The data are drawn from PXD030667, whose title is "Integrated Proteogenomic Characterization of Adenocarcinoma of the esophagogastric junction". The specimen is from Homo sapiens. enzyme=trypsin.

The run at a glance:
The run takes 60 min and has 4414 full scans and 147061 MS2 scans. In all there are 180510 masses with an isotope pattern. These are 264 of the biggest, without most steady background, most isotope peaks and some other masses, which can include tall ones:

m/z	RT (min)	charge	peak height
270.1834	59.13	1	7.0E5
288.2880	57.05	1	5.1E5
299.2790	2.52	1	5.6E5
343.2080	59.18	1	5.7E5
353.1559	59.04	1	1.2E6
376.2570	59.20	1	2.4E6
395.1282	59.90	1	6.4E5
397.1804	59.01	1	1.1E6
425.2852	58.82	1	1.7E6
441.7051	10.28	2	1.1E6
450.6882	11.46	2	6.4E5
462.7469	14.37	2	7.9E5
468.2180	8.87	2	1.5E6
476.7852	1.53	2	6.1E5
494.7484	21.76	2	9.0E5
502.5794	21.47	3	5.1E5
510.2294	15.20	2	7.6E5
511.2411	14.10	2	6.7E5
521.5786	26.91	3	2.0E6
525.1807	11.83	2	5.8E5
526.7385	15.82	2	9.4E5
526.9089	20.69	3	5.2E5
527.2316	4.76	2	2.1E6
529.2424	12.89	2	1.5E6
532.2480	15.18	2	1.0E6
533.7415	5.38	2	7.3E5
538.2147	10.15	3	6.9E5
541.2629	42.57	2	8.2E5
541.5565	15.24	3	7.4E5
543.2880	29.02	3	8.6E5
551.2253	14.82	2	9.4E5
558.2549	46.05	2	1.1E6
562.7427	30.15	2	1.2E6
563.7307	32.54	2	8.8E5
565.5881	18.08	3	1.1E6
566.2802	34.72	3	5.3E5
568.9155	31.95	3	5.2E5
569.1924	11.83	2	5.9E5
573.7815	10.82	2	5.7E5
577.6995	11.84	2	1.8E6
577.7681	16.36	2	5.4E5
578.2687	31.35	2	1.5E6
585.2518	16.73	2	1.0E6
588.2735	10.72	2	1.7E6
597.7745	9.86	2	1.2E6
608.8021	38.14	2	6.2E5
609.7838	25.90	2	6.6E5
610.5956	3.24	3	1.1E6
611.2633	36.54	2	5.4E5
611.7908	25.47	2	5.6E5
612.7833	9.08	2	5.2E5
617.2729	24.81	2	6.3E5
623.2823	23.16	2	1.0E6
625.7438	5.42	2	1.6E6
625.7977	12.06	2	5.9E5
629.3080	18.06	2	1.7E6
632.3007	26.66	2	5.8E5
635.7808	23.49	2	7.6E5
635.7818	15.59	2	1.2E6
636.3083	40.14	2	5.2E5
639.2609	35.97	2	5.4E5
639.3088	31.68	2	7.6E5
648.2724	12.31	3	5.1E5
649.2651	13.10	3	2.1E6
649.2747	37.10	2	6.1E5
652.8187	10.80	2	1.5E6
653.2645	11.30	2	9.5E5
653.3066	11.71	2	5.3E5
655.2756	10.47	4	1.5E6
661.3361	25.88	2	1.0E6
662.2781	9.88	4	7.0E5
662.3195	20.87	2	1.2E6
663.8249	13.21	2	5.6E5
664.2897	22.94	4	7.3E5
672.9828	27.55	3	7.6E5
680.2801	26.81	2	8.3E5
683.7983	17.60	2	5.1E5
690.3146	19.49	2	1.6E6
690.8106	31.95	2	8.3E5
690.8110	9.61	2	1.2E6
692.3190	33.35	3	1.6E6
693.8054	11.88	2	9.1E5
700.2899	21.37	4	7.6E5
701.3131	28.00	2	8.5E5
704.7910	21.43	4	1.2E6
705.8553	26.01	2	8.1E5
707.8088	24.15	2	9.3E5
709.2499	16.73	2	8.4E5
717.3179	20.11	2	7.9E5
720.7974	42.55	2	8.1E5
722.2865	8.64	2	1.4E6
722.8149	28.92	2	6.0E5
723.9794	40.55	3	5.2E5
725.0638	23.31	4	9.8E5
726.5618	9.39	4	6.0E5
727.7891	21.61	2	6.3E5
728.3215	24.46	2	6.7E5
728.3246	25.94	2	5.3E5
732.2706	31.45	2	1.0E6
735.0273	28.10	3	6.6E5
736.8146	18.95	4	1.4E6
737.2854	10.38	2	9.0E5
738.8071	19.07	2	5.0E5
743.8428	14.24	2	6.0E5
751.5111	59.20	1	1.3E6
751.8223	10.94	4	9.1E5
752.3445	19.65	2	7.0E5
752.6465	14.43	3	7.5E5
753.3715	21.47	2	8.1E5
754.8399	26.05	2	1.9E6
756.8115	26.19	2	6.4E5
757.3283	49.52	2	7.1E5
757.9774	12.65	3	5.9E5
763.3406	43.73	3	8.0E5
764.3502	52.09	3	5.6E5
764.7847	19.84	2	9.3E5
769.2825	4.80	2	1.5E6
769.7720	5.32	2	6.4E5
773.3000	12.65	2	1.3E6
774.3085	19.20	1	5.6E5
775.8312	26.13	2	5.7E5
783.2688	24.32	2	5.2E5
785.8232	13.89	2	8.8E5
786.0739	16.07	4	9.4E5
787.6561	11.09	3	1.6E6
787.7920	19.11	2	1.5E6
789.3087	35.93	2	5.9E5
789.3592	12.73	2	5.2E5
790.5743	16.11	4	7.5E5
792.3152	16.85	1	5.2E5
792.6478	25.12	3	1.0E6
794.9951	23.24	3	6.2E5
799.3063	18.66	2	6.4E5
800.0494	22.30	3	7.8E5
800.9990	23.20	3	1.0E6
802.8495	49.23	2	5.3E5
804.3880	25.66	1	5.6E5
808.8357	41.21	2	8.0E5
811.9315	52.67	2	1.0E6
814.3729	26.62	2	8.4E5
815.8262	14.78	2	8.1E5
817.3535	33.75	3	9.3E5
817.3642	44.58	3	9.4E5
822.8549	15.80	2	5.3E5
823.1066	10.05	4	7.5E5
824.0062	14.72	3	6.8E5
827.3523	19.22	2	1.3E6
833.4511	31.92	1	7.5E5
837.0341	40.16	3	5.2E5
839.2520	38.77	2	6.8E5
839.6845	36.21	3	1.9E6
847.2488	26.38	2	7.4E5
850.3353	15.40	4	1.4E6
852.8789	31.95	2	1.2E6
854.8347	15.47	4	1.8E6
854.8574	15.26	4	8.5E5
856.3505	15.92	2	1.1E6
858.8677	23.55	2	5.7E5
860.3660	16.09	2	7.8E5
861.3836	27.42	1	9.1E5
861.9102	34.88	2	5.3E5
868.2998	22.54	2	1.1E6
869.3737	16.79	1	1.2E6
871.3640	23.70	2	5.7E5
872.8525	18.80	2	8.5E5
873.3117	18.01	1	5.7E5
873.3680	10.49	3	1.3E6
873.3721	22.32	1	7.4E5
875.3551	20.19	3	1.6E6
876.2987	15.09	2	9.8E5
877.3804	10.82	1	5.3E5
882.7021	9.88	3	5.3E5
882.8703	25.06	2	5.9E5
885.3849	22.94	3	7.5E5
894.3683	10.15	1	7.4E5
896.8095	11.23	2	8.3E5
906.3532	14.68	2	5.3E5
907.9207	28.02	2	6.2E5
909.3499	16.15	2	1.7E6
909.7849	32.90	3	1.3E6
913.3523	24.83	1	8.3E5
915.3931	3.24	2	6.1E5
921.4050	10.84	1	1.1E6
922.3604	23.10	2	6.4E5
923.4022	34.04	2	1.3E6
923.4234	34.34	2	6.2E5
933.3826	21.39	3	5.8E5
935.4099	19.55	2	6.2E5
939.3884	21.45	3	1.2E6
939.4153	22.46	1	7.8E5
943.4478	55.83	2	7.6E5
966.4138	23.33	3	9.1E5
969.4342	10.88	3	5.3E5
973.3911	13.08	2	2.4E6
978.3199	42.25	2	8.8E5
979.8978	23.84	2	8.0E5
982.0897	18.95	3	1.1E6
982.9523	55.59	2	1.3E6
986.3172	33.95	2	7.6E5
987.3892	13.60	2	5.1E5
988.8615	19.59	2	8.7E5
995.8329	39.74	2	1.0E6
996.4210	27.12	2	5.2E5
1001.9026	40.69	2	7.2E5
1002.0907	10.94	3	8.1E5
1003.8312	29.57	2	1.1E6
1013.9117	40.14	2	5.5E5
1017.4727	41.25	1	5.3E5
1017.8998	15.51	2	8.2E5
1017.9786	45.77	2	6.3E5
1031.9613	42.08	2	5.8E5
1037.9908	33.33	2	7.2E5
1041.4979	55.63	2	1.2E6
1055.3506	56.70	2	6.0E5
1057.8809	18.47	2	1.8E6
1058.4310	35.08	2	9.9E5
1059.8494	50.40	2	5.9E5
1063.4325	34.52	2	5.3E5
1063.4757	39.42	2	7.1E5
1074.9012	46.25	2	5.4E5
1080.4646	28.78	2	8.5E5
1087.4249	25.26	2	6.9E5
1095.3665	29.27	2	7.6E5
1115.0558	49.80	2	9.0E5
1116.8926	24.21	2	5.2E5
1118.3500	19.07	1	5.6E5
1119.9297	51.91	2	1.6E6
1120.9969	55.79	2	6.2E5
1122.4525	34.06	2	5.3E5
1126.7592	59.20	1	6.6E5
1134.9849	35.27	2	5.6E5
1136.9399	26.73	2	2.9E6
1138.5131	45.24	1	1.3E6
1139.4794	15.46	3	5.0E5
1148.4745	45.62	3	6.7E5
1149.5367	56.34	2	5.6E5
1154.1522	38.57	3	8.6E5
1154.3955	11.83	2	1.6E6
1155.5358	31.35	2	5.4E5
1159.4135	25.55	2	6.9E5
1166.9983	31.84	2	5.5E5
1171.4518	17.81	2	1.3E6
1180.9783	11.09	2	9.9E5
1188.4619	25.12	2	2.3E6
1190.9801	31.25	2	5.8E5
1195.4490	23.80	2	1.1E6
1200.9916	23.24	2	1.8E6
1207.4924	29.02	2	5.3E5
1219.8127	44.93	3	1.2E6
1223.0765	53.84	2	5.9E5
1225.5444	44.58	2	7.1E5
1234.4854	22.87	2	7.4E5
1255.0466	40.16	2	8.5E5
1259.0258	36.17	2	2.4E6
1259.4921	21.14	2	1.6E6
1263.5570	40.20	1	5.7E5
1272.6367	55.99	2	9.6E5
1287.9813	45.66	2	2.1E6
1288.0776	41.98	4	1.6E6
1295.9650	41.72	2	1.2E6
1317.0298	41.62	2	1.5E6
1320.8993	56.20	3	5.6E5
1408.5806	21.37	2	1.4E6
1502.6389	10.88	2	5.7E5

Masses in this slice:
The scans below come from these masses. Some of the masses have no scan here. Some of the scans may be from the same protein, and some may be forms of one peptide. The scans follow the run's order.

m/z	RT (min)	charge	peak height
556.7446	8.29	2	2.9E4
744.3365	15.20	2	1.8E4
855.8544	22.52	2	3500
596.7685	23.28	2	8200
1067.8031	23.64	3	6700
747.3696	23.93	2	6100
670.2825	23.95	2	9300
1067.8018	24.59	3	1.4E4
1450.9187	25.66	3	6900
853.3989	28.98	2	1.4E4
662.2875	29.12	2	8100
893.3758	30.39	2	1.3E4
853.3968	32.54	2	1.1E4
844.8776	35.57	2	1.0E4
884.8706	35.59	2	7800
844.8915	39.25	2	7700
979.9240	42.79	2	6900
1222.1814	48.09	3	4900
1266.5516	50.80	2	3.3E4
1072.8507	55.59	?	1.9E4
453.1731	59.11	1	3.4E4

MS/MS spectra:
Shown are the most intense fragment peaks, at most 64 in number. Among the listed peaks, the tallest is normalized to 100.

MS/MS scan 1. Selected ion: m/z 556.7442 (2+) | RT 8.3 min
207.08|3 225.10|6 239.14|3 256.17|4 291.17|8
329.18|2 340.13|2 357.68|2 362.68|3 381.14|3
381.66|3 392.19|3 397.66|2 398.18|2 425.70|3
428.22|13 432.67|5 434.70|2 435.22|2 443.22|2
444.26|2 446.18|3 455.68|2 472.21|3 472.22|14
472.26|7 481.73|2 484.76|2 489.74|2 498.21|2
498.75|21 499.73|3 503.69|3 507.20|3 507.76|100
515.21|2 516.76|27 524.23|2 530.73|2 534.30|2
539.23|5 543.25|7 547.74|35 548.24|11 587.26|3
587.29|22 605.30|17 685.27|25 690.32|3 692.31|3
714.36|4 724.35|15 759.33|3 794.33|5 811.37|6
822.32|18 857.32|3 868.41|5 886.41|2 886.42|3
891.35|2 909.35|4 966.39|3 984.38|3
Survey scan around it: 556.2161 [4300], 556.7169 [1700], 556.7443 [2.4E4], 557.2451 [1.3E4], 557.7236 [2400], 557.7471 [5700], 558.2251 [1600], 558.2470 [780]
Putative IDs: {"VRS(ph)FDHSGK": "99%"}
From: 4'-phosphopantetheine phosphatase (PANK4, Q9NVE7)
Explained peaks:
int. HS 225.10
b2+ 256.17
y3+ 291.17
b6-H3PO4++ 362.68
y4+ 428.22
b8-H3PO4++ 434.70
b7-H2O++ 446.18
b4-H3PO4+ 472.26
y8-H2O++ 498.21
parent-H3PO4++ 507.76
y5+ 543.25
parent-H2O++ 547.74
parent-NH3++ 548.24
b5-H3PO4+ 587.29
b5+ 685.27
y6+ 690.32
b6-H3PO4+ 724.35
y7-H3PO4+ 759.33
b7-H3PO4+ 811.37
b6+ 822.32
y7+ 857.32
b8-H3PO4+ 868.41
b7-H2O+ 891.35
b7+ 909.35
b8+ 966.39

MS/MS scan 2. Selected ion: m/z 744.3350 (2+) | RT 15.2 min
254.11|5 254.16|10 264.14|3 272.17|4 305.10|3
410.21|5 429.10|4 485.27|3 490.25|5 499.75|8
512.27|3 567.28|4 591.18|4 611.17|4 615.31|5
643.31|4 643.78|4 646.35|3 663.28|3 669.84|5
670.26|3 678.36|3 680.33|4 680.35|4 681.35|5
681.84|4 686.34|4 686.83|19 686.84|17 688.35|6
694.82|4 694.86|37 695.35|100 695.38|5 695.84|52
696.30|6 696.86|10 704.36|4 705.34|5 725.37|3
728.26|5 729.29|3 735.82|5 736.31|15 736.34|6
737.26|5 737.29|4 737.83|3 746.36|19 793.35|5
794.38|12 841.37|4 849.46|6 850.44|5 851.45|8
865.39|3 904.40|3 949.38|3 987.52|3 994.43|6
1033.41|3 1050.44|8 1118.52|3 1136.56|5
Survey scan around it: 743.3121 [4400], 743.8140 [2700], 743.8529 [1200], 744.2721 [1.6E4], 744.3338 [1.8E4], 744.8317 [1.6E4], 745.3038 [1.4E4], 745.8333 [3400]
Putative IDs: not identified

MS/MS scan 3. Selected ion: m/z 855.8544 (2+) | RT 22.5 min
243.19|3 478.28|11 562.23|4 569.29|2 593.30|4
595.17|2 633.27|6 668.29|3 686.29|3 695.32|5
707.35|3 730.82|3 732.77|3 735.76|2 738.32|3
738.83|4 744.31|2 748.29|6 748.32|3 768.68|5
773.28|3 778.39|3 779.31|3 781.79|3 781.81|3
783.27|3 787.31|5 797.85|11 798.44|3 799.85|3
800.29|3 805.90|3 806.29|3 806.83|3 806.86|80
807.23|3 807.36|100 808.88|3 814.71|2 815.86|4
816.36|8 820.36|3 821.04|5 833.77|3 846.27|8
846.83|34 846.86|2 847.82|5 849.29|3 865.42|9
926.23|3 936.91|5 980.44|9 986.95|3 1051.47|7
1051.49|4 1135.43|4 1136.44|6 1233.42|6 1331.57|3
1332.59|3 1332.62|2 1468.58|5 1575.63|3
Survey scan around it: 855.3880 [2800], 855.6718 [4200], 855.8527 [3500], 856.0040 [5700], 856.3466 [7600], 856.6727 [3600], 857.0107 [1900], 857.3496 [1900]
Putative IDs: {"HSGPNS(ph)ADSANDGFVR": "60%", "HS(ph)GPNSADSANDGFVR": "40%"}
Positional isomers that this scan does not fully resolve.
From: Heterogeneous nuclear ribonucleoprotein F (HNRNPF, P52597)
Explained peaks for the leading candidate:
y4+ 478.28
b6-H3PO4+ 562.23
y5+ 593.30
b7-H3PO4+ 633.27
y6+ 707.35
y15-H3PO4++ 738.32
b8-H3PO4+ 748.29
y7+ 778.39
y15++ 787.31
parent-H3PO4++ 806.86
parent-H3PO4++ isotope 807.36
b8+ 846.27
parent-H2O++ 846.83
y8+ 865.42
y9+ 980.44
y10+ 1051.47
b12-H3PO4+ 1135.43
b12+ 1233.42
y13-H3PO4+ 1331.57
y14-H2O+ 1468.58

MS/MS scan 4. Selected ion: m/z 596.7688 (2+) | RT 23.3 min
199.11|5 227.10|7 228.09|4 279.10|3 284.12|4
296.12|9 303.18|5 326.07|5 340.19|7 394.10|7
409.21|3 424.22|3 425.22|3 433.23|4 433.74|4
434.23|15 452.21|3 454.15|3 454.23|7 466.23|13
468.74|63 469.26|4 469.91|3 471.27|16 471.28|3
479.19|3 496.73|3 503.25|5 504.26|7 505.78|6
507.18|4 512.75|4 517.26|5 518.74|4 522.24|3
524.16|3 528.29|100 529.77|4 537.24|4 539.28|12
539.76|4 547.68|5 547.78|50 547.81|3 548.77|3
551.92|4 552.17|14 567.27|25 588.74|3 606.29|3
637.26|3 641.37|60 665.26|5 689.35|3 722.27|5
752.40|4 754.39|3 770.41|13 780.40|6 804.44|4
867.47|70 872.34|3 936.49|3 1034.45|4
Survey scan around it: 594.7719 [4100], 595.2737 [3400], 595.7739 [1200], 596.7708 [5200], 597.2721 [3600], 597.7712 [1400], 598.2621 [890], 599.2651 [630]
Putative IDs: {"SAS(ph)PELGPAQR": "99%"}
From: 4'-phosphopantetheine phosphatase (PANK4, Q9NVE7)
Explained peaks:
int. PE 227.10
b3-H3PO4+ 228.09
y2+ 303.18
b3+ 326.07
int. S(ph)PE 394.10
y8++ 434.23
y9-H3PO4++ 468.74
y4+ 471.27
y10-H3PO4++ 504.26
y5+ 528.29
parent-H3PO4++ 547.78
b5+ 552.17
b6-H3PO4+ 567.27
a6+ 637.26
y6+ 641.37
b6+ 665.26
b7+ 722.27
y7-H2O+ 752.40
y7+ 770.41
y8+ 867.47
b9-H2O+ 872.34
y9-H3PO4+ 936.49
y9+ 1034.45

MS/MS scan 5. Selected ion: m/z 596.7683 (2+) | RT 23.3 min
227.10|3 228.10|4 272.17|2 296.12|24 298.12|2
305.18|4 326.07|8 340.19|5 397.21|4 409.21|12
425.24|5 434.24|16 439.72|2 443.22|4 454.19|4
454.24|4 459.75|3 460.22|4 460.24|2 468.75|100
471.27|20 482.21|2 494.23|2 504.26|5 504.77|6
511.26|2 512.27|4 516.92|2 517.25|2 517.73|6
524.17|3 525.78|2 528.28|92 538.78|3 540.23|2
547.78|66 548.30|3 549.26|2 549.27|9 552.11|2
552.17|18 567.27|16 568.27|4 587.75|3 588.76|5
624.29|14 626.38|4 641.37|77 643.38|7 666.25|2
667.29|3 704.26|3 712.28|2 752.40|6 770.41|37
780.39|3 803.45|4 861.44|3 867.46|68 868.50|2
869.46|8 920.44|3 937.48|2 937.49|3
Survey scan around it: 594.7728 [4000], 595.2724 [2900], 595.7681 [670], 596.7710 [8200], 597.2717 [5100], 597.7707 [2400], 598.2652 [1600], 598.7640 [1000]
Same precursor as scan 4 and at about the same time. Shared peaks include scan 4's b3+, b5+, y4+, y5+, y6+, y7+, y8+ and y8++.
Putative IDs: {"SAS(ph)PELGPAQR": "99%"}
From: 4'-phosphopantetheine phosphatase (PANK4, Q9NVE7)
Explained peaks:
int. PE 227.10
b3-H3PO4+ 228.10
b3+ 326.07
int. PEL 340.19
int. PELG 397.21
y8++ 434.24
b5-H3PO4+ 454.19
y9-H3PO4++ 468.75
y4+ 471.27
y10-H3PO4++ 504.26
y10-H3PO4++ isotope 504.77
y5-NH3+ 511.26
y9++ 517.73
a5+ 524.17
y5+ 528.28
parent-H3PO4++ 547.78
b5+ 552.17
b6-H3PO4+ 567.27
b7-H3PO4+ 624.29
y6+ 641.37
b7-H2O+ 704.26
y7-H2O+ 752.40
y7+ 770.41
y8+ 867.46
b10-H3PO4+ 920.44

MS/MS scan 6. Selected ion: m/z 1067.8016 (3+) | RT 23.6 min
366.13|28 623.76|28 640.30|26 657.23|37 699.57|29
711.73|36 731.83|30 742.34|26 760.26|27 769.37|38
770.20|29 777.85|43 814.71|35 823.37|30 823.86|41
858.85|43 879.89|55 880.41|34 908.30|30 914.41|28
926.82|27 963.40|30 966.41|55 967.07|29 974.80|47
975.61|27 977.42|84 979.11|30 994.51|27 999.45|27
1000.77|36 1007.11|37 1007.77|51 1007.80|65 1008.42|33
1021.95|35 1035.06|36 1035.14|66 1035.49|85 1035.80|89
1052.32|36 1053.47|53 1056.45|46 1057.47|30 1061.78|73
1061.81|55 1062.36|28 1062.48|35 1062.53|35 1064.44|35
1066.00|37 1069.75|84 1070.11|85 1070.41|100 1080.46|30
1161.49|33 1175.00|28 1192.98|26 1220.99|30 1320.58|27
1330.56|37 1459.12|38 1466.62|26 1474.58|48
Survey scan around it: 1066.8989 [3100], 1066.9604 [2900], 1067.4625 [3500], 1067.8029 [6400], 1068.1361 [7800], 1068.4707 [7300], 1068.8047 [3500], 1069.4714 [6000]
Putative IDs: {"SPSPSSPAAVNHHSSSDIS(ph)PVSNESTSSSPGK": "35%", "SPSPSSPAAVNHHSSSDISPVSNES(ph)TSSSPGK": "5%", "SPSPSSPAAVNHHSSSDISPVSNESTSSS(ph)PGK": "5%"}
Positional isomers that this scan does not fully resolve.
From: Peroxisomal membrane protein PEX14 (PEX14, O75381), if the peptide is right
Explained peaks for the leading candidate:
b7+ 640.30
b17++ 823.37
b18++ 879.89
b19-H3PO4++ 914.41
b19++ 963.40
parent-H3PO4+++ 1035.14
parent-H2O+++ 1061.81
y11-H2O+ 1062.48
y11+ 1080.46
b26++ 1320.58

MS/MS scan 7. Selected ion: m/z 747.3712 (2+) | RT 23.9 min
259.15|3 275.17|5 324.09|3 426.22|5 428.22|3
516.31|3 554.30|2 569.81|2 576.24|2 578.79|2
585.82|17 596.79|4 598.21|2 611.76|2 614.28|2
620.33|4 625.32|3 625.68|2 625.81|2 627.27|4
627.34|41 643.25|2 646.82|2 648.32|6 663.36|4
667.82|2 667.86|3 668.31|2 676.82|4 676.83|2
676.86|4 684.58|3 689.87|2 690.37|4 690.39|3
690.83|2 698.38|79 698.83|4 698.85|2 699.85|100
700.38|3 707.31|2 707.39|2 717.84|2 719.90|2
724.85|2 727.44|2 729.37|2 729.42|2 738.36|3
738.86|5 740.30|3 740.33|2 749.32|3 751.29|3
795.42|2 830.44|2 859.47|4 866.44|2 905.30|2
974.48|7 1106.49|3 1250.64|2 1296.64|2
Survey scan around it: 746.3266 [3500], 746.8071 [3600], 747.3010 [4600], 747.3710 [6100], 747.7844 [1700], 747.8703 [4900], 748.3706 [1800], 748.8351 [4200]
Putative IDs: {"AAT(ph)PSKDINQLQK": "98%"}
From: Villin-like protein (VILL, O15195)
Explained peaks:
y2+ 275.17
b3+ 324.09
y4+ 516.31
y10++ 585.82
b12-H3PO4++ 625.32
y11-H3PO4++ 627.34
parent-H3PO4++ 698.38
parent-H2O++ 738.36
parent-NH3++ 738.86

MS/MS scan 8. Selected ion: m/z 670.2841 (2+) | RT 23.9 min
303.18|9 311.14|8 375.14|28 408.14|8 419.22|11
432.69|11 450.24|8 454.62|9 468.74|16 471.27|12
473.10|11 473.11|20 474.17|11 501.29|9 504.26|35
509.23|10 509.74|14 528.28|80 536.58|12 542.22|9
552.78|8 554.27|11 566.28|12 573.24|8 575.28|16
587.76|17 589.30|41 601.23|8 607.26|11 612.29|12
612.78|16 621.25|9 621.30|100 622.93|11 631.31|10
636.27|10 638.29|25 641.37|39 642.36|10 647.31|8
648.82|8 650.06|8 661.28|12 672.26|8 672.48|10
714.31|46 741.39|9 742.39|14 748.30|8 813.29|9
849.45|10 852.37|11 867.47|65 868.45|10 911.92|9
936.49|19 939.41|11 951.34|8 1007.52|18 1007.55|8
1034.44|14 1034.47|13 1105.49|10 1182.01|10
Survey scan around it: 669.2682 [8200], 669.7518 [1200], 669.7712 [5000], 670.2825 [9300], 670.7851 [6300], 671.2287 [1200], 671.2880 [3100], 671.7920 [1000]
Compared with scan 4, this peptide measures about 147.03 Da heavier. Shared peaks include scan 4's y2+, y4+, y5+, y6+, y8+ and y9+. Shifted by that mass: that scan's b3+ to 473.11 (b4+ here).
Putative IDs: {"M(ox)SAS(ph)PELGPAQR": "99%"}
From: 4'-phosphopantetheine phosphatase (PANK4, Q9NVE7)
Explained peaks:
y2+ 303.18
b4-H3PO4+ 375.14
y9-H3PO4++ 468.74
y4+ 471.27
b4+ 473.11
y10-H3PO4++ 504.26
y9-NH3++ 509.23
y5+ 528.28
y11-H2O++ 587.76
b6-H3PO4+ 601.23
parent-H3PO4++ 621.30
parent-CH4SO++ 638.29
y6+ 641.37
parent-H2O++ 661.28
b7-H3PO4+ 714.31
y8-H2O+ 849.45
y8+ 867.47
y9-H3PO4+ 936.49
b10-H3PO4+ 939.41
y10-H3PO4+ 1007.52
y9+ 1034.47
y10+ 1105.49

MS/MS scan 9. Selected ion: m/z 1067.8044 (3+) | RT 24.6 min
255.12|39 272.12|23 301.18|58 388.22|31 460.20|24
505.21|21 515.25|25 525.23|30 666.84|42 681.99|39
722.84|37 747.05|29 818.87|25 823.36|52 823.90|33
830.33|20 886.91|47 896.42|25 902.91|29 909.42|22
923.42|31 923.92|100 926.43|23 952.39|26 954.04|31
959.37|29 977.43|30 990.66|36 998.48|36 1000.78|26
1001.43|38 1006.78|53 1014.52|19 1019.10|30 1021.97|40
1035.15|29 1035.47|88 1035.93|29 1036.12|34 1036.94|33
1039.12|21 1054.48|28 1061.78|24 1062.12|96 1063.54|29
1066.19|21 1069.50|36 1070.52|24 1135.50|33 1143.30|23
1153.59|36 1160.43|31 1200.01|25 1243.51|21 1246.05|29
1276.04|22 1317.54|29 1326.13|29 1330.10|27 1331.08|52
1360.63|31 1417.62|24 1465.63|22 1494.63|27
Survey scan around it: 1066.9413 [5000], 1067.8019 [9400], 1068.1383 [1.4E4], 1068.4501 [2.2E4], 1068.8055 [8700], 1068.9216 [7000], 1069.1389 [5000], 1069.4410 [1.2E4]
Putative IDs: {"SPSPSSPAAVNHHSSSDISPVSNESTSSS(ph)PGK": "25%", "SPSPSSPAAVNHHSSSDISPVSNESTSS(ph)SPGK": "20%", "SPSPSSPAAVNHHSSSDISPVSNESTS(ph)SSPGK": "20%", "SPSPSSPAAVNHHSSSDISPVSNES(ph)TSSSPGK": "15%"}
Positional isomers that this scan does not fully resolve.
From: Peroxisomal membrane protein PEX14 (PEX14, O75381), if the peptide is right
Explained peaks for the leading candidate:
b3+ 272.12
y3+ 301.18
b6-H2O+ 525.23
b17++ 823.36
y8+ 830.33
b19++ 923.42
y9+ 959.37
y29+++ 977.43
parent-H3PO4+++ 1035.15
parent-H2O+++ 1061.78
parent-NH3+++ 1062.12
y11+ 1160.43
y24++ 1246.05
y26++ 1330.10
y29++ 1465.63

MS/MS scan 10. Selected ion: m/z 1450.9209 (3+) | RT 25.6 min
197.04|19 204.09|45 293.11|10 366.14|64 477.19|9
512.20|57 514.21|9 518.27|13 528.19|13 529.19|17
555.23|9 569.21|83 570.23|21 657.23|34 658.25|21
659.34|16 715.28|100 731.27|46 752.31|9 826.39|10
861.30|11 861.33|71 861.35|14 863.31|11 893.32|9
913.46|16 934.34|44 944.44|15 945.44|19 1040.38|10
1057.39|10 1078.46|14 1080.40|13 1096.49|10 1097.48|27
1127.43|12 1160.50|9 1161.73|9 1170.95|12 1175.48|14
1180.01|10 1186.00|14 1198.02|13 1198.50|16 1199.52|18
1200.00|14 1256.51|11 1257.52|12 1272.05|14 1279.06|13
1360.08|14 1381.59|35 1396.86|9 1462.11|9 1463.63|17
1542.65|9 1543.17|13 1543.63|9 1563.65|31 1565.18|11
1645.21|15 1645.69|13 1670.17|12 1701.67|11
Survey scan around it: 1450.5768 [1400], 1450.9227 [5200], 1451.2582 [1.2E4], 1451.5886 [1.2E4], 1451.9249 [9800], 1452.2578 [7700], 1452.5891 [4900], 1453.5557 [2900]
Putative IDs: no peptide assigned

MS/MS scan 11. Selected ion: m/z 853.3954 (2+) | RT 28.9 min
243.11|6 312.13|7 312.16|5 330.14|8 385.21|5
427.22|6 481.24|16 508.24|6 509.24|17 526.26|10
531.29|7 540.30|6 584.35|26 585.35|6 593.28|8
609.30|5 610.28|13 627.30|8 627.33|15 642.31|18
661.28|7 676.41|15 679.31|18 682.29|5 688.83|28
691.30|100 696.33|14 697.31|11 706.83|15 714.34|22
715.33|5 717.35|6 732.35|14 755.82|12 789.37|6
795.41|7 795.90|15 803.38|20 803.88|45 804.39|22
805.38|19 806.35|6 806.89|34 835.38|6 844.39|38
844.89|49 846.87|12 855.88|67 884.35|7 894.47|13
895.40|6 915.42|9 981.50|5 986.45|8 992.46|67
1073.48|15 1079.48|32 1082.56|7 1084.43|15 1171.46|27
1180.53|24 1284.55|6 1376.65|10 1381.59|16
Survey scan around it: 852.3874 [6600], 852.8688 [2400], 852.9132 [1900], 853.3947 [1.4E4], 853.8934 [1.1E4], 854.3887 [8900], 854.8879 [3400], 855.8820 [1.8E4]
Putative IDs: {"QNSPVTSPGSS(ph)PLAQR": "90%", "QNSPVTSPGS(ph)SPLAQR": "10%"}
Positional isomers that this scan does not fully resolve.
From: E3 ubiquitin-protein ligase CBL-B (CBLB, Q13191)
Explained peaks for the leading candidate:
b2+ 243.11
b3-H2O+ 312.13
b3+ 330.14
int. SPVT 385.21
b5-H2O+ 508.24
b5+ 526.26
y5+ 584.35
b6-H2O+ 609.30
b6-NH3+ 610.28
y13++ 688.83
b7-H2O+ 696.33
b7-NH3+ 697.31
b7+ 714.34
y14++ 732.35
y15++ 789.37
parent-H2O++ 844.39
parent-NH3++ 844.89
y9-H3PO4+ 894.47
y8+ 895.40
y10-H3PO4+ 981.50
y9+ 992.46
y10+ 1079.48
y11-H3PO4+ 1082.56
y11+ 1180.53
y13+ 1376.65

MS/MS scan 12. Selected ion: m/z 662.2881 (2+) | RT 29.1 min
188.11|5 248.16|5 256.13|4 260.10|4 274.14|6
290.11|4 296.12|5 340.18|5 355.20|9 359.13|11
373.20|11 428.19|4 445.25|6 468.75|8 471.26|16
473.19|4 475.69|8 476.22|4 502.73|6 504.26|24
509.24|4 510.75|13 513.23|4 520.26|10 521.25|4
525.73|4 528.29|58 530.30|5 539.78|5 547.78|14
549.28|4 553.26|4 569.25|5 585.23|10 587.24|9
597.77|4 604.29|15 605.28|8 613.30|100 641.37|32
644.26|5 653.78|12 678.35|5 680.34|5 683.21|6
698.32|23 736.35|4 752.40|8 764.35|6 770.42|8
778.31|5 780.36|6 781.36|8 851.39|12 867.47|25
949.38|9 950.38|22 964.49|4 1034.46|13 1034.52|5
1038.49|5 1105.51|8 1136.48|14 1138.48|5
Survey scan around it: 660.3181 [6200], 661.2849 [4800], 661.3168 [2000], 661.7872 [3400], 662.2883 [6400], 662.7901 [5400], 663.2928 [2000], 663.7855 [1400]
Compared with scan 8, this peptide measures about 15.99 Da lighter. The peaks in common include scan 8's y4+, y5+, y6+, y8+, y9+ and y10+.
Putative IDs: {"MSAS(ph)PELGPAQR": "99%"}
From: 4'-phosphopantetheine phosphatase (PANK4, Q9NVE7)
Explained peaks:
b3+ 290.11
b4-H3PO4+ 359.13
y9-H3PO4++ 468.75
y4+ 471.26
y10-H3PO4++ 504.26
y5+ 528.29
y11-H3PO4++ 547.78
y10++ 553.26
b6-H3PO4+ 585.23
parent-H3PO4++ 613.30
y6+ 641.37
parent-NH3++ 653.78
b6+ 683.21
b7-H3PO4+ 698.32
y7-H2O+ 752.40
y7+ 770.42
y8+ 867.47
b9+ 950.38
y9+ 1034.46
y10+ 1105.51

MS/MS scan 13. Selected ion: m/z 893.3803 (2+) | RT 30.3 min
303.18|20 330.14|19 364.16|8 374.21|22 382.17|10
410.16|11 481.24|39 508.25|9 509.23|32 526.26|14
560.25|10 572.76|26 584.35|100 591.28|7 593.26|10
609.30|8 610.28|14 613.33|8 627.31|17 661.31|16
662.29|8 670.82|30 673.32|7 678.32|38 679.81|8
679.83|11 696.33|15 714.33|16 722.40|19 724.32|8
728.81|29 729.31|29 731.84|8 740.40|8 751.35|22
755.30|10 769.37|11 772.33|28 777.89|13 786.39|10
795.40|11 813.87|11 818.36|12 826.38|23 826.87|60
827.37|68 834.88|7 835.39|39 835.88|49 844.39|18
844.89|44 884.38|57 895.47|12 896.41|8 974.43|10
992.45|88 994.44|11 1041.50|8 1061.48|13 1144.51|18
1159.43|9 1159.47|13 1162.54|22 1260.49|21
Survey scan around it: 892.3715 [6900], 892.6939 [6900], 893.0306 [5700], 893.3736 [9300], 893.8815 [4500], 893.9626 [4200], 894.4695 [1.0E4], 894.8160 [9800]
Against scan 11, this peptide measures about 79.97 Da heavier. Shared peaks include that scan's b3+, b5+, y5+ and y9+. Moved by the same mass, divided by the ion's charge: that scan's y11+ to 1260.49, y13++ to 728.81, y14++ to 772.33.
Putative IDs: {"QNSPVTS(ph)PGSS(ph)PLAQR": "95%"}
From: E3 ubiquitin-protein ligase CBL-B (CBLB, Q13191)
Explained peaks:
y2+ 303.18
b3+ 330.14
y3+ 374.21
b4-NH3+ 410.16
b5-H2O+ 508.25
b5-NH3+ 509.23
b5+ 526.26
y5+ 584.35
b6-H2O+ 609.30
b6-NH3+ 610.28
b6+ 627.31
y13-H3PO4++ 679.83
b7-H3PO4+ 696.33
y13++ 728.81
y13++ isotope 729.31
y7-H3PO4+ 740.40
y6+ 751.35
y14++ 772.33
parent-H3PO4++ 844.39
parent-H2O++ 884.38
y9-H2O+ 974.43
y9+ 992.45
y10-H3PO4+ 1061.48
y11+ 1260.49

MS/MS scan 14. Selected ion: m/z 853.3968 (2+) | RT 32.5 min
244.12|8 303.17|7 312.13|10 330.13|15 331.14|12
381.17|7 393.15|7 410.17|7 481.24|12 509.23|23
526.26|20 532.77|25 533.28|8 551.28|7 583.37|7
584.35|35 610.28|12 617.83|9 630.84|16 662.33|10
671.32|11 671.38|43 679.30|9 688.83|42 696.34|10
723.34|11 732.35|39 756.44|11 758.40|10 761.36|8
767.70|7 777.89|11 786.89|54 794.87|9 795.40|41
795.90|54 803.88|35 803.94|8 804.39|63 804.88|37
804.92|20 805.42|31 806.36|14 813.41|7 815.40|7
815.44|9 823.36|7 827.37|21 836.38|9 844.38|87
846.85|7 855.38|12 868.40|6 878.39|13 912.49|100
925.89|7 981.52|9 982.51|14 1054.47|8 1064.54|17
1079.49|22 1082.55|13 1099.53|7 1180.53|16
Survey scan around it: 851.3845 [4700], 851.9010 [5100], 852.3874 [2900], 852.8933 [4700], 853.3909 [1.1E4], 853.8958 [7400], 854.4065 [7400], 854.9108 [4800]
The same precursor as scan 11, but 4 min later. A modification may sit on another residue here, which would move the fragments between the two sites. The peaks in common include scan 11's b5+, y5+, y10+, y11+, y13++ and y14++.
Putative IDs: {"QNSPVTS(ph)PGSSPLAQR": "99%"}
From: E3 ubiquitin-protein ligase CBL-B (CBLB, Q13191)
Explained peaks:
y2+ 303.17
b3-H2O+ 312.13
b4-NH3+ 410.17
b5-NH3+ 509.23
b5+ 526.26
y5+ 584.35
b6-NH3+ 610.28
y6+ 671.38
y13++ 688.83
b7-H3PO4+ 696.34
y14-H2O++ 723.34
y14++ 732.35
y7+ 758.40
y8+ 815.44
parent-H2O++ 844.38
y9+ 912.49
y10-H3PO4+ 981.52
y10+ 1079.49
y11-H3PO4+ 1082.55
y11+ 1180.53

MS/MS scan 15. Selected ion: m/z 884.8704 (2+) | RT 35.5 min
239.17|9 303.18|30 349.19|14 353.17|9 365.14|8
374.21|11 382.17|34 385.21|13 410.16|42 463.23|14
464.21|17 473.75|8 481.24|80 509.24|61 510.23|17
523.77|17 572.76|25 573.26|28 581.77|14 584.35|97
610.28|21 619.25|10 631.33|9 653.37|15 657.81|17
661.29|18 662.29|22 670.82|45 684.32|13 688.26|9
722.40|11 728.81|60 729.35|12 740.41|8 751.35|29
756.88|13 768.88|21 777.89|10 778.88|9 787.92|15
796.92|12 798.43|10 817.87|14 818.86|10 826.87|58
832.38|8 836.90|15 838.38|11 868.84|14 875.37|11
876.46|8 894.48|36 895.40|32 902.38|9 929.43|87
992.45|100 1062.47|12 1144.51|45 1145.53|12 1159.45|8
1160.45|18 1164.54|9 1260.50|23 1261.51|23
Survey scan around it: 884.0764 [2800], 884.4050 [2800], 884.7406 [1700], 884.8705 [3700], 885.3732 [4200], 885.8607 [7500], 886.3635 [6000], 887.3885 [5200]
Against scan 13, the neutral mass is about 17.02 Da lighter. Recurring here: that scan's y2+, y3+, y5+, y6+, y9+, y11+ and y13++. Moved by the same mass: that scan's b5+ to 509.24, b6+ to 610.28.
Putative IDs: {"(pyro)-QNSPVTS(ph)PGSS(ph)PLAQR": "99%"}
From: E3 ubiquitin-protein ligase CBL-B (CBLB, Q13191)
Explained peaks:
y2+ 303.18
y3+ 374.21
a4+ 382.17
int. SPVT 385.21
b4+ 410.16
a5+ 481.24
b5+ 509.24
y11-H3PO4++ 581.77
y5+ 584.35
b6+ 610.28
int. PVTS(ph)PG 619.25
y6-H3PO4+ 653.37
y13++ 728.81
y7-H3PO4+ 740.41
y6+ 751.35
y7+ 838.38
y9-H3PO4+ 894.48
y8+ 895.40
y9+ 992.45
y10+ 1159.45
y11+ 1260.50
y11+ isotope 1261.51

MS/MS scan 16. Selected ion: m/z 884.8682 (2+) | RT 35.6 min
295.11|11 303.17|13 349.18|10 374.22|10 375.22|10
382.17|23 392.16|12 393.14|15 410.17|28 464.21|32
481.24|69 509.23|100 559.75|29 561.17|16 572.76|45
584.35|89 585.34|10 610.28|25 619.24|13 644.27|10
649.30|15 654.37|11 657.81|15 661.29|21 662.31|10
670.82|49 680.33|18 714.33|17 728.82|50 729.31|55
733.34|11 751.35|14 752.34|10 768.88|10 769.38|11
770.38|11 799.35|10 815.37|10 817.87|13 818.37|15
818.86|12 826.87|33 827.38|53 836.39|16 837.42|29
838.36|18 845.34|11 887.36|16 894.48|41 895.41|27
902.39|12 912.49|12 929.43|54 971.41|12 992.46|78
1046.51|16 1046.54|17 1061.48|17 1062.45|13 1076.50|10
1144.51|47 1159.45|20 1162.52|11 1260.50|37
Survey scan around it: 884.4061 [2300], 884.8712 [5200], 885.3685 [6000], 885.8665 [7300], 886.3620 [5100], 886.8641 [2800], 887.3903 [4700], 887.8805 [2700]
Same precursor as scan 15 and at about the same time. Recurring here: scan 15's y3+, y5+, y6+, y8+, y9+, y10+, y11+ and y13++.
Putative IDs: {"(pyro)-QNSPVTS(ph)PGSS(ph)PLAQR": "99%"}
From: E3 ubiquitin-protein ligase CBL-B (CBLB, Q13191)
Explained peaks:
b3-H2O+ 295.11
y2+ 303.17
y3+ 374.22
a4+ 382.17
b4-H2O+ 392.16
b4-NH3+ 393.14
b4+ 410.17
a5+ 481.24
b5+ 509.23
y5+ 584.35
b6+ 610.28
y13++ 728.82
y13++ isotope 729.31
y6-H2O+ 733.34
y6+ 751.35
y9-H3PO4+ 894.48
y8+ 895.41
y9+ 992.46
y10-H3PO4+ 1061.48
y10+ 1159.45
y11-H3PO4+ 1162.52
y11+ 1260.50

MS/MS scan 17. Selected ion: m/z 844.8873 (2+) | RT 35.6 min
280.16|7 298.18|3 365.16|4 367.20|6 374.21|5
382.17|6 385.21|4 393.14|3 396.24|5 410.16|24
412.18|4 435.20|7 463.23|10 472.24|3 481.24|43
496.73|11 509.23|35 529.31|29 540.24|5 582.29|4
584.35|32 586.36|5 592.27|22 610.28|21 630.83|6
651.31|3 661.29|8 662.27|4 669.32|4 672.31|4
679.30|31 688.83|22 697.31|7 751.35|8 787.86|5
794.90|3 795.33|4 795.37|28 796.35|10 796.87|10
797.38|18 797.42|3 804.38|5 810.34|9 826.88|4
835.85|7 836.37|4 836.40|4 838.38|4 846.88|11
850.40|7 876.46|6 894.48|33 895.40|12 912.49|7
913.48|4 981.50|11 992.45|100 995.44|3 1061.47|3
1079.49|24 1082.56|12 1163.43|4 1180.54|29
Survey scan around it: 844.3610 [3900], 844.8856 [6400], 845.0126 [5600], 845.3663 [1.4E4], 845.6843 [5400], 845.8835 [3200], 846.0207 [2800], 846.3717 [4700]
Against scan 16, this peptide measures about 79.96 Da lighter. Recurring here: scan 16's b4+, b5+, b6+, y5+, y6+, y8+ and y9+. Shifted by that mass, divided by the ion's charge: scan 16's y10+ to 1079.49, y11+ to 1180.54, y13++ to 688.83.
Putative IDs: {"(pyro)-QNSPVTSPGSS(ph)PLAQR": "98%"}
From: E3 ubiquitin-protein ligase CBL-B (CBLB, Q13191)
Explained peaks:
y3+ 374.21
a4+ 382.17
int. SPVT 385.21
b4-NH3+ 393.14
b4+ 410.16
a5+ 481.24
y9++ 496.73
b5+ 509.23
y10++ 540.24
a6+ 582.29
y5+ 584.35
b6-H2O+ 592.27
b6+ 610.28
a7+ 669.32
b7-H2O+ 679.30
y13++ 688.83
b7+ 697.31
y6+ 751.35
y8-H3PO4+ 797.42
parent-NH3++ 836.37
y7+ 838.38
y9-H3PO4+ 894.48
y8+ 895.40
y10-H3PO4+ 981.50
y9+ 992.45
y10-H2O+ 1061.47
y10+ 1079.49
y11-H3PO4+ 1082.56
y11+ 1180.54

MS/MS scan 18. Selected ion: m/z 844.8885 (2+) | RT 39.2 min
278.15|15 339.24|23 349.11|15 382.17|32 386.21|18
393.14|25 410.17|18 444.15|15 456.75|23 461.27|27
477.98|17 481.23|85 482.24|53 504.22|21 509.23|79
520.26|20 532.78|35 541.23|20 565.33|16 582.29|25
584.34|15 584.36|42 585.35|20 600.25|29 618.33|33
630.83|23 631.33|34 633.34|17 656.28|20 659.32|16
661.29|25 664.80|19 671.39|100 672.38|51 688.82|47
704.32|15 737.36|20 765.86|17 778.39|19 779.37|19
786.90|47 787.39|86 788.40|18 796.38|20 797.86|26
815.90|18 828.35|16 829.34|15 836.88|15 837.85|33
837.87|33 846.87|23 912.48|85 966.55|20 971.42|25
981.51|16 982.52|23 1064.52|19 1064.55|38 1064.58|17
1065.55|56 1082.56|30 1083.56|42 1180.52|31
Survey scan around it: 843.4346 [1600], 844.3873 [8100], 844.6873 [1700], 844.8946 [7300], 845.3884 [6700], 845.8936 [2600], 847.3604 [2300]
The same precursor as scan 17, but 4 min later. A modification may sit on another residue here, which would move the fragments between the two sites. The peaks in common include scan 17's b4+, b5+, y5+, y11+ and y13++.
Putative IDs: {"(pyro)-QNSPVTS(ph)PGSSPLAQR": "90%"}
From: E3 ubiquitin-protein ligase CBL-B (CBLB, Q13191)
Explained peaks:
a4+ 382.17
b4-NH3+ 393.14
b4+ 410.17
y9++ 456.75
b5+ 509.23
y5+ 584.36
y6+ 671.39
y13++ 688.82
y9+ 912.48
y10-H3PO4+ 981.51
y11-H3PO4+ 1082.56
y11+ 1180.52

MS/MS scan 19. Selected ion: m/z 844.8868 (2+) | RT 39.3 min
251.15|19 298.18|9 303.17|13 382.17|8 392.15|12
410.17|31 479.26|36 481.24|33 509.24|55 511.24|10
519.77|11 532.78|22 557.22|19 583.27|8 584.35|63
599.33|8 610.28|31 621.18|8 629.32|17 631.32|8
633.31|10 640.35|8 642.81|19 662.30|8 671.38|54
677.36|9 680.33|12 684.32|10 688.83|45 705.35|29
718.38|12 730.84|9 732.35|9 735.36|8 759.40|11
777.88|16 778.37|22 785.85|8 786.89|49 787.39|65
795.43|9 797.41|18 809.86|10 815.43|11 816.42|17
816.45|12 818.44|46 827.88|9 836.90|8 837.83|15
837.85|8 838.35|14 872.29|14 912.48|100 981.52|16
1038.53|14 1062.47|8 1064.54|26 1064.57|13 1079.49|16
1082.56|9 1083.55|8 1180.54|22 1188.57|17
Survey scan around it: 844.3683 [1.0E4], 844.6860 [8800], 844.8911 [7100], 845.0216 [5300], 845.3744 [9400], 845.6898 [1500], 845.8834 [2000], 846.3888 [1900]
The same precursor as scan 17, but 4 min later. A modification may sit on another residue here, which would move the fragments between the two sites. Recurring here: scan 17's b4+, b5+, b6+, y5+, y10+, y11+ and y13++.
Putative IDs: {"(pyro)-QNSPVTS(ph)PGSSPLAQR": "99%"}
From: E3 ubiquitin-protein ligase CBL-B (CBLB, Q13191)
Explained peaks:
int. PVT 298.18
y2+ 303.17
a4+ 382.17
b4-H2O+ 392.15
b4+ 410.17
a5+ 481.24
b5+ 509.24
y5+ 584.35
b6+ 610.28
y6+ 671.38
y13-NH3++ 680.33
y13++ 688.83
y14++ 732.35
y8-H2O+ 797.41
y8+ 815.43
y9+ 912.48
y10-H3PO4+ 981.52
y10-NH3+ 1062.47
y10+ 1079.49
y11-H3PO4+ 1082.56
y11+ 1180.54

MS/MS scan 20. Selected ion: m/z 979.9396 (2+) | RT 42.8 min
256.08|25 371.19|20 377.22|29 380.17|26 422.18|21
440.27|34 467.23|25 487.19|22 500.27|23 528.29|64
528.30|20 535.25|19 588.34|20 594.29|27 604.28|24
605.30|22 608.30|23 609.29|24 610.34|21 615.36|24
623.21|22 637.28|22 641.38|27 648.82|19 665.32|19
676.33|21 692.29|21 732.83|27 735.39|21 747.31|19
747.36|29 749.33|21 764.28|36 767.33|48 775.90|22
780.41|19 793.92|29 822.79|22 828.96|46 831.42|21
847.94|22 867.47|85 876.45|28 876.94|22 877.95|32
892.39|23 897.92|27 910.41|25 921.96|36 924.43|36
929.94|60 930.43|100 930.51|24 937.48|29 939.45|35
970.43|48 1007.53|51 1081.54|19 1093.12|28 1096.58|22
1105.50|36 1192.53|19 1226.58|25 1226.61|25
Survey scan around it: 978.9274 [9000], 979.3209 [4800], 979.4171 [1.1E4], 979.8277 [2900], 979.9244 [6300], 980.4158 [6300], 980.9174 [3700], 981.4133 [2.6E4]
Against scan 12, this peptide measures about 635.30 Da heavier. Recurring here: that scan's y5+, y6+, y8+ and y10+.
Putative IDs: {"YAGSSGLMSAS(ph)PELGPAQR": "65%"}
From: 4'-phosphopantetheine phosphatase (PANK4, Q9NVE7), if the peptide is right
Explained peaks:
y5+ 528.29
y6+ 641.38
b8-H2O+ 749.33
b8+ 767.33
y8+ 867.47
y10-H3PO4+ 1007.53
y10+ 1105.50
y11+ 1192.53

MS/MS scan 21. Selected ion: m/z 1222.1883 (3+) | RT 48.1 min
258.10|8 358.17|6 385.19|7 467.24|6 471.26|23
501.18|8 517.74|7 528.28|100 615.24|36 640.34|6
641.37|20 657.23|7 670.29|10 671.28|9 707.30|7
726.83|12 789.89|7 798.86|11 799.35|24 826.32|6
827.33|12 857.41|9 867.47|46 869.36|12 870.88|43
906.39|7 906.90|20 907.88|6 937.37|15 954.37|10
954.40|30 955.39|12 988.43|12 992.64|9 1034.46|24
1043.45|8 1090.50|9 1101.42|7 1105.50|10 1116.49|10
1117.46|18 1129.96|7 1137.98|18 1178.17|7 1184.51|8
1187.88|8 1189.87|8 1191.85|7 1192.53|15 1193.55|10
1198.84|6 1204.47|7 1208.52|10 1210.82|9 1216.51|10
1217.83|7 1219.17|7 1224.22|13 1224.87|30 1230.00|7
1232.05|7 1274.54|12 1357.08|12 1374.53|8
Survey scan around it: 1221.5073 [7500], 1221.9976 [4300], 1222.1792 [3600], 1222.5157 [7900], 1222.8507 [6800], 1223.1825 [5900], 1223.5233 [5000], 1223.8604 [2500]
Relative to scan 8, this peptide measures about 2324.99 Da heavier. Shared peaks include scan 8's y4+, y5+, y6+, y8+, y9+ and y10+.
Putative IDs: {"GAEQDNPNQYSWGENYAGSSGLM(ox)SAS(ph)PELGPAQR": "99%"}
From: 4'-phosphopantetheine phosphatase (PANK4, Q9NVE7)
Explained peaks:
b3+ 258.10
y4+ 471.26
b5+ 501.18
y9++ 517.74
y5+ 528.28
b6+ 615.24
y6+ 641.37
y12++ 670.29
y13++ 726.83
y15++ 798.86
b8+ 826.32
y18-H3PO4++ 857.41
y8+ 867.47
y17++ 870.88
y18++ 906.39
b9-NH3+ 937.37
b9+ 954.40
y9+ 1034.46
y10+ 1105.50
b10+ 1117.46
y22++ 1137.98
y11+ 1192.53
b11+ 1204.47
parent-NH3+++ 1216.51
y24++ 1274.54

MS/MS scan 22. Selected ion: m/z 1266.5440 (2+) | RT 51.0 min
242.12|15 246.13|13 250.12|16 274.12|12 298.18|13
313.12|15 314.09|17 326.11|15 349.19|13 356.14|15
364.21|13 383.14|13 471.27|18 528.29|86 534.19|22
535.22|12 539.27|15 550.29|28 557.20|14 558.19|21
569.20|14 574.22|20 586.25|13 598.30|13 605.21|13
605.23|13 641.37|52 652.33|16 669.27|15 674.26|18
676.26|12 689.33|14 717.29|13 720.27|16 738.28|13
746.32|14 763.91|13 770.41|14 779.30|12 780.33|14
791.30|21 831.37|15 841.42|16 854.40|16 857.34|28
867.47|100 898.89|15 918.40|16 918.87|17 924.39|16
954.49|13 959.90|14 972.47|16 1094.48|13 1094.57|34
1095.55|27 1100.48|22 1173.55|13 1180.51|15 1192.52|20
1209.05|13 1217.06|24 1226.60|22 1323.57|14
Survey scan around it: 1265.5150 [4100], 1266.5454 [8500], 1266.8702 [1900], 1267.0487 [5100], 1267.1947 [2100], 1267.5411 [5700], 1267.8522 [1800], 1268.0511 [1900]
Relative to scan 12, the neutral mass is about 1208.51 Da heavier. Shared peaks include scan 12's y4+, y5+, y6+, y7+ and y8+.
Putative IDs: {"SWGENYAGSSGLMSAS(ph)PELGPAQR": "55%", "SWGENYAGSSGLMS(ph)ASPELGPAQR": "30%"}
Positional isomers that this scan does not fully resolve.
From: 4'-phosphopantetheine phosphatase (PANK4, Q9NVE7)
Explained peaks for the leading candidate:
a2+ 246.13
b2+ 274.12
y4+ 471.27
y5+ 528.29
b5-NH3+ 557.20
b5+ 574.22
y6+ 641.37
b6-NH3+ 720.27
y7+ 770.41
b7-NH3+ 791.30
y8+ 867.47
y11-H3PO4+ 1094.57
y11+ 1192.52
y12+ 1323.57

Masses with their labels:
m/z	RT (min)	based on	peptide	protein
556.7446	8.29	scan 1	VRS(ph)FDHSGK	PANK4
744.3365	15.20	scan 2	no label	-
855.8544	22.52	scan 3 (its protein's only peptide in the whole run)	HSGPNS(ph)ADSANDGFVR (site uncertain)	HNRNPF (rests on one peptide)
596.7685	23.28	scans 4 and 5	SAS(ph)PELGPAQR	PANK4
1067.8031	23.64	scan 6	SPSPSSPAAVNHHSSSDIS(ph)PVSNESTSSSPGK (only a guess)	PEX14, if the peptide is right
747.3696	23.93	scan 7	AAT(ph)PSKDINQLQK	VILL
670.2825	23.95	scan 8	M(ox)SAS(ph)PELGPAQR	PANK4
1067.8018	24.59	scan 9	SPSPSSPAAVNHHSSSDISPVSNESTSSS(ph)PGK (only a guess)	PEX14, if the peptide is right
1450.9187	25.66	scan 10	no label	-
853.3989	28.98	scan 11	QNSPVTSPGSS(ph)PLAQR (site uncertain)	CBLB
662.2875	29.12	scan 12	MSAS(ph)PELGPAQR	PANK4
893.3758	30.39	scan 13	QNSPVTS(ph)PGSS(ph)PLAQR	CBLB
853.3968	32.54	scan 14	QNSPVTS(ph)PGSSPLAQR	CBLB
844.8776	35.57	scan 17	(pyro)-QNSPVTSPGSS(ph)PLAQR	CBLB
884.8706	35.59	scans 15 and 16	(pyro)-QNSPVTS(ph)PGSS(ph)PLAQR	CBLB
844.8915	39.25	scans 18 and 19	(pyro)-QNSPVTS(ph)PGSSPLAQR	CBLB
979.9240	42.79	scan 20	YAGSSGLMSAS(ph)PELGPAQR (uncertain)	PANK4, if the peptide is right
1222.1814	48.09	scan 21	GAEQDNPNQYSWGENYAGSSGLM(ox)SAS(ph)PELGPAQR	PANK4
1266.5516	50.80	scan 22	SWGENYAGSSGLMSAS(ph)PELGPAQR (site uncertain)	PANK4
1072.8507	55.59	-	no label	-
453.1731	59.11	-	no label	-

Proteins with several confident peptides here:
- Scans 1, 4, 5, 8, 12, 21 and 22: 5 peptides of 4'-phosphopantetheine phosphatase (PANK4, Q9NVE7). These scans cover residues 61-69 and 368-401 of its 773 residues. Scan 20 may belong here too.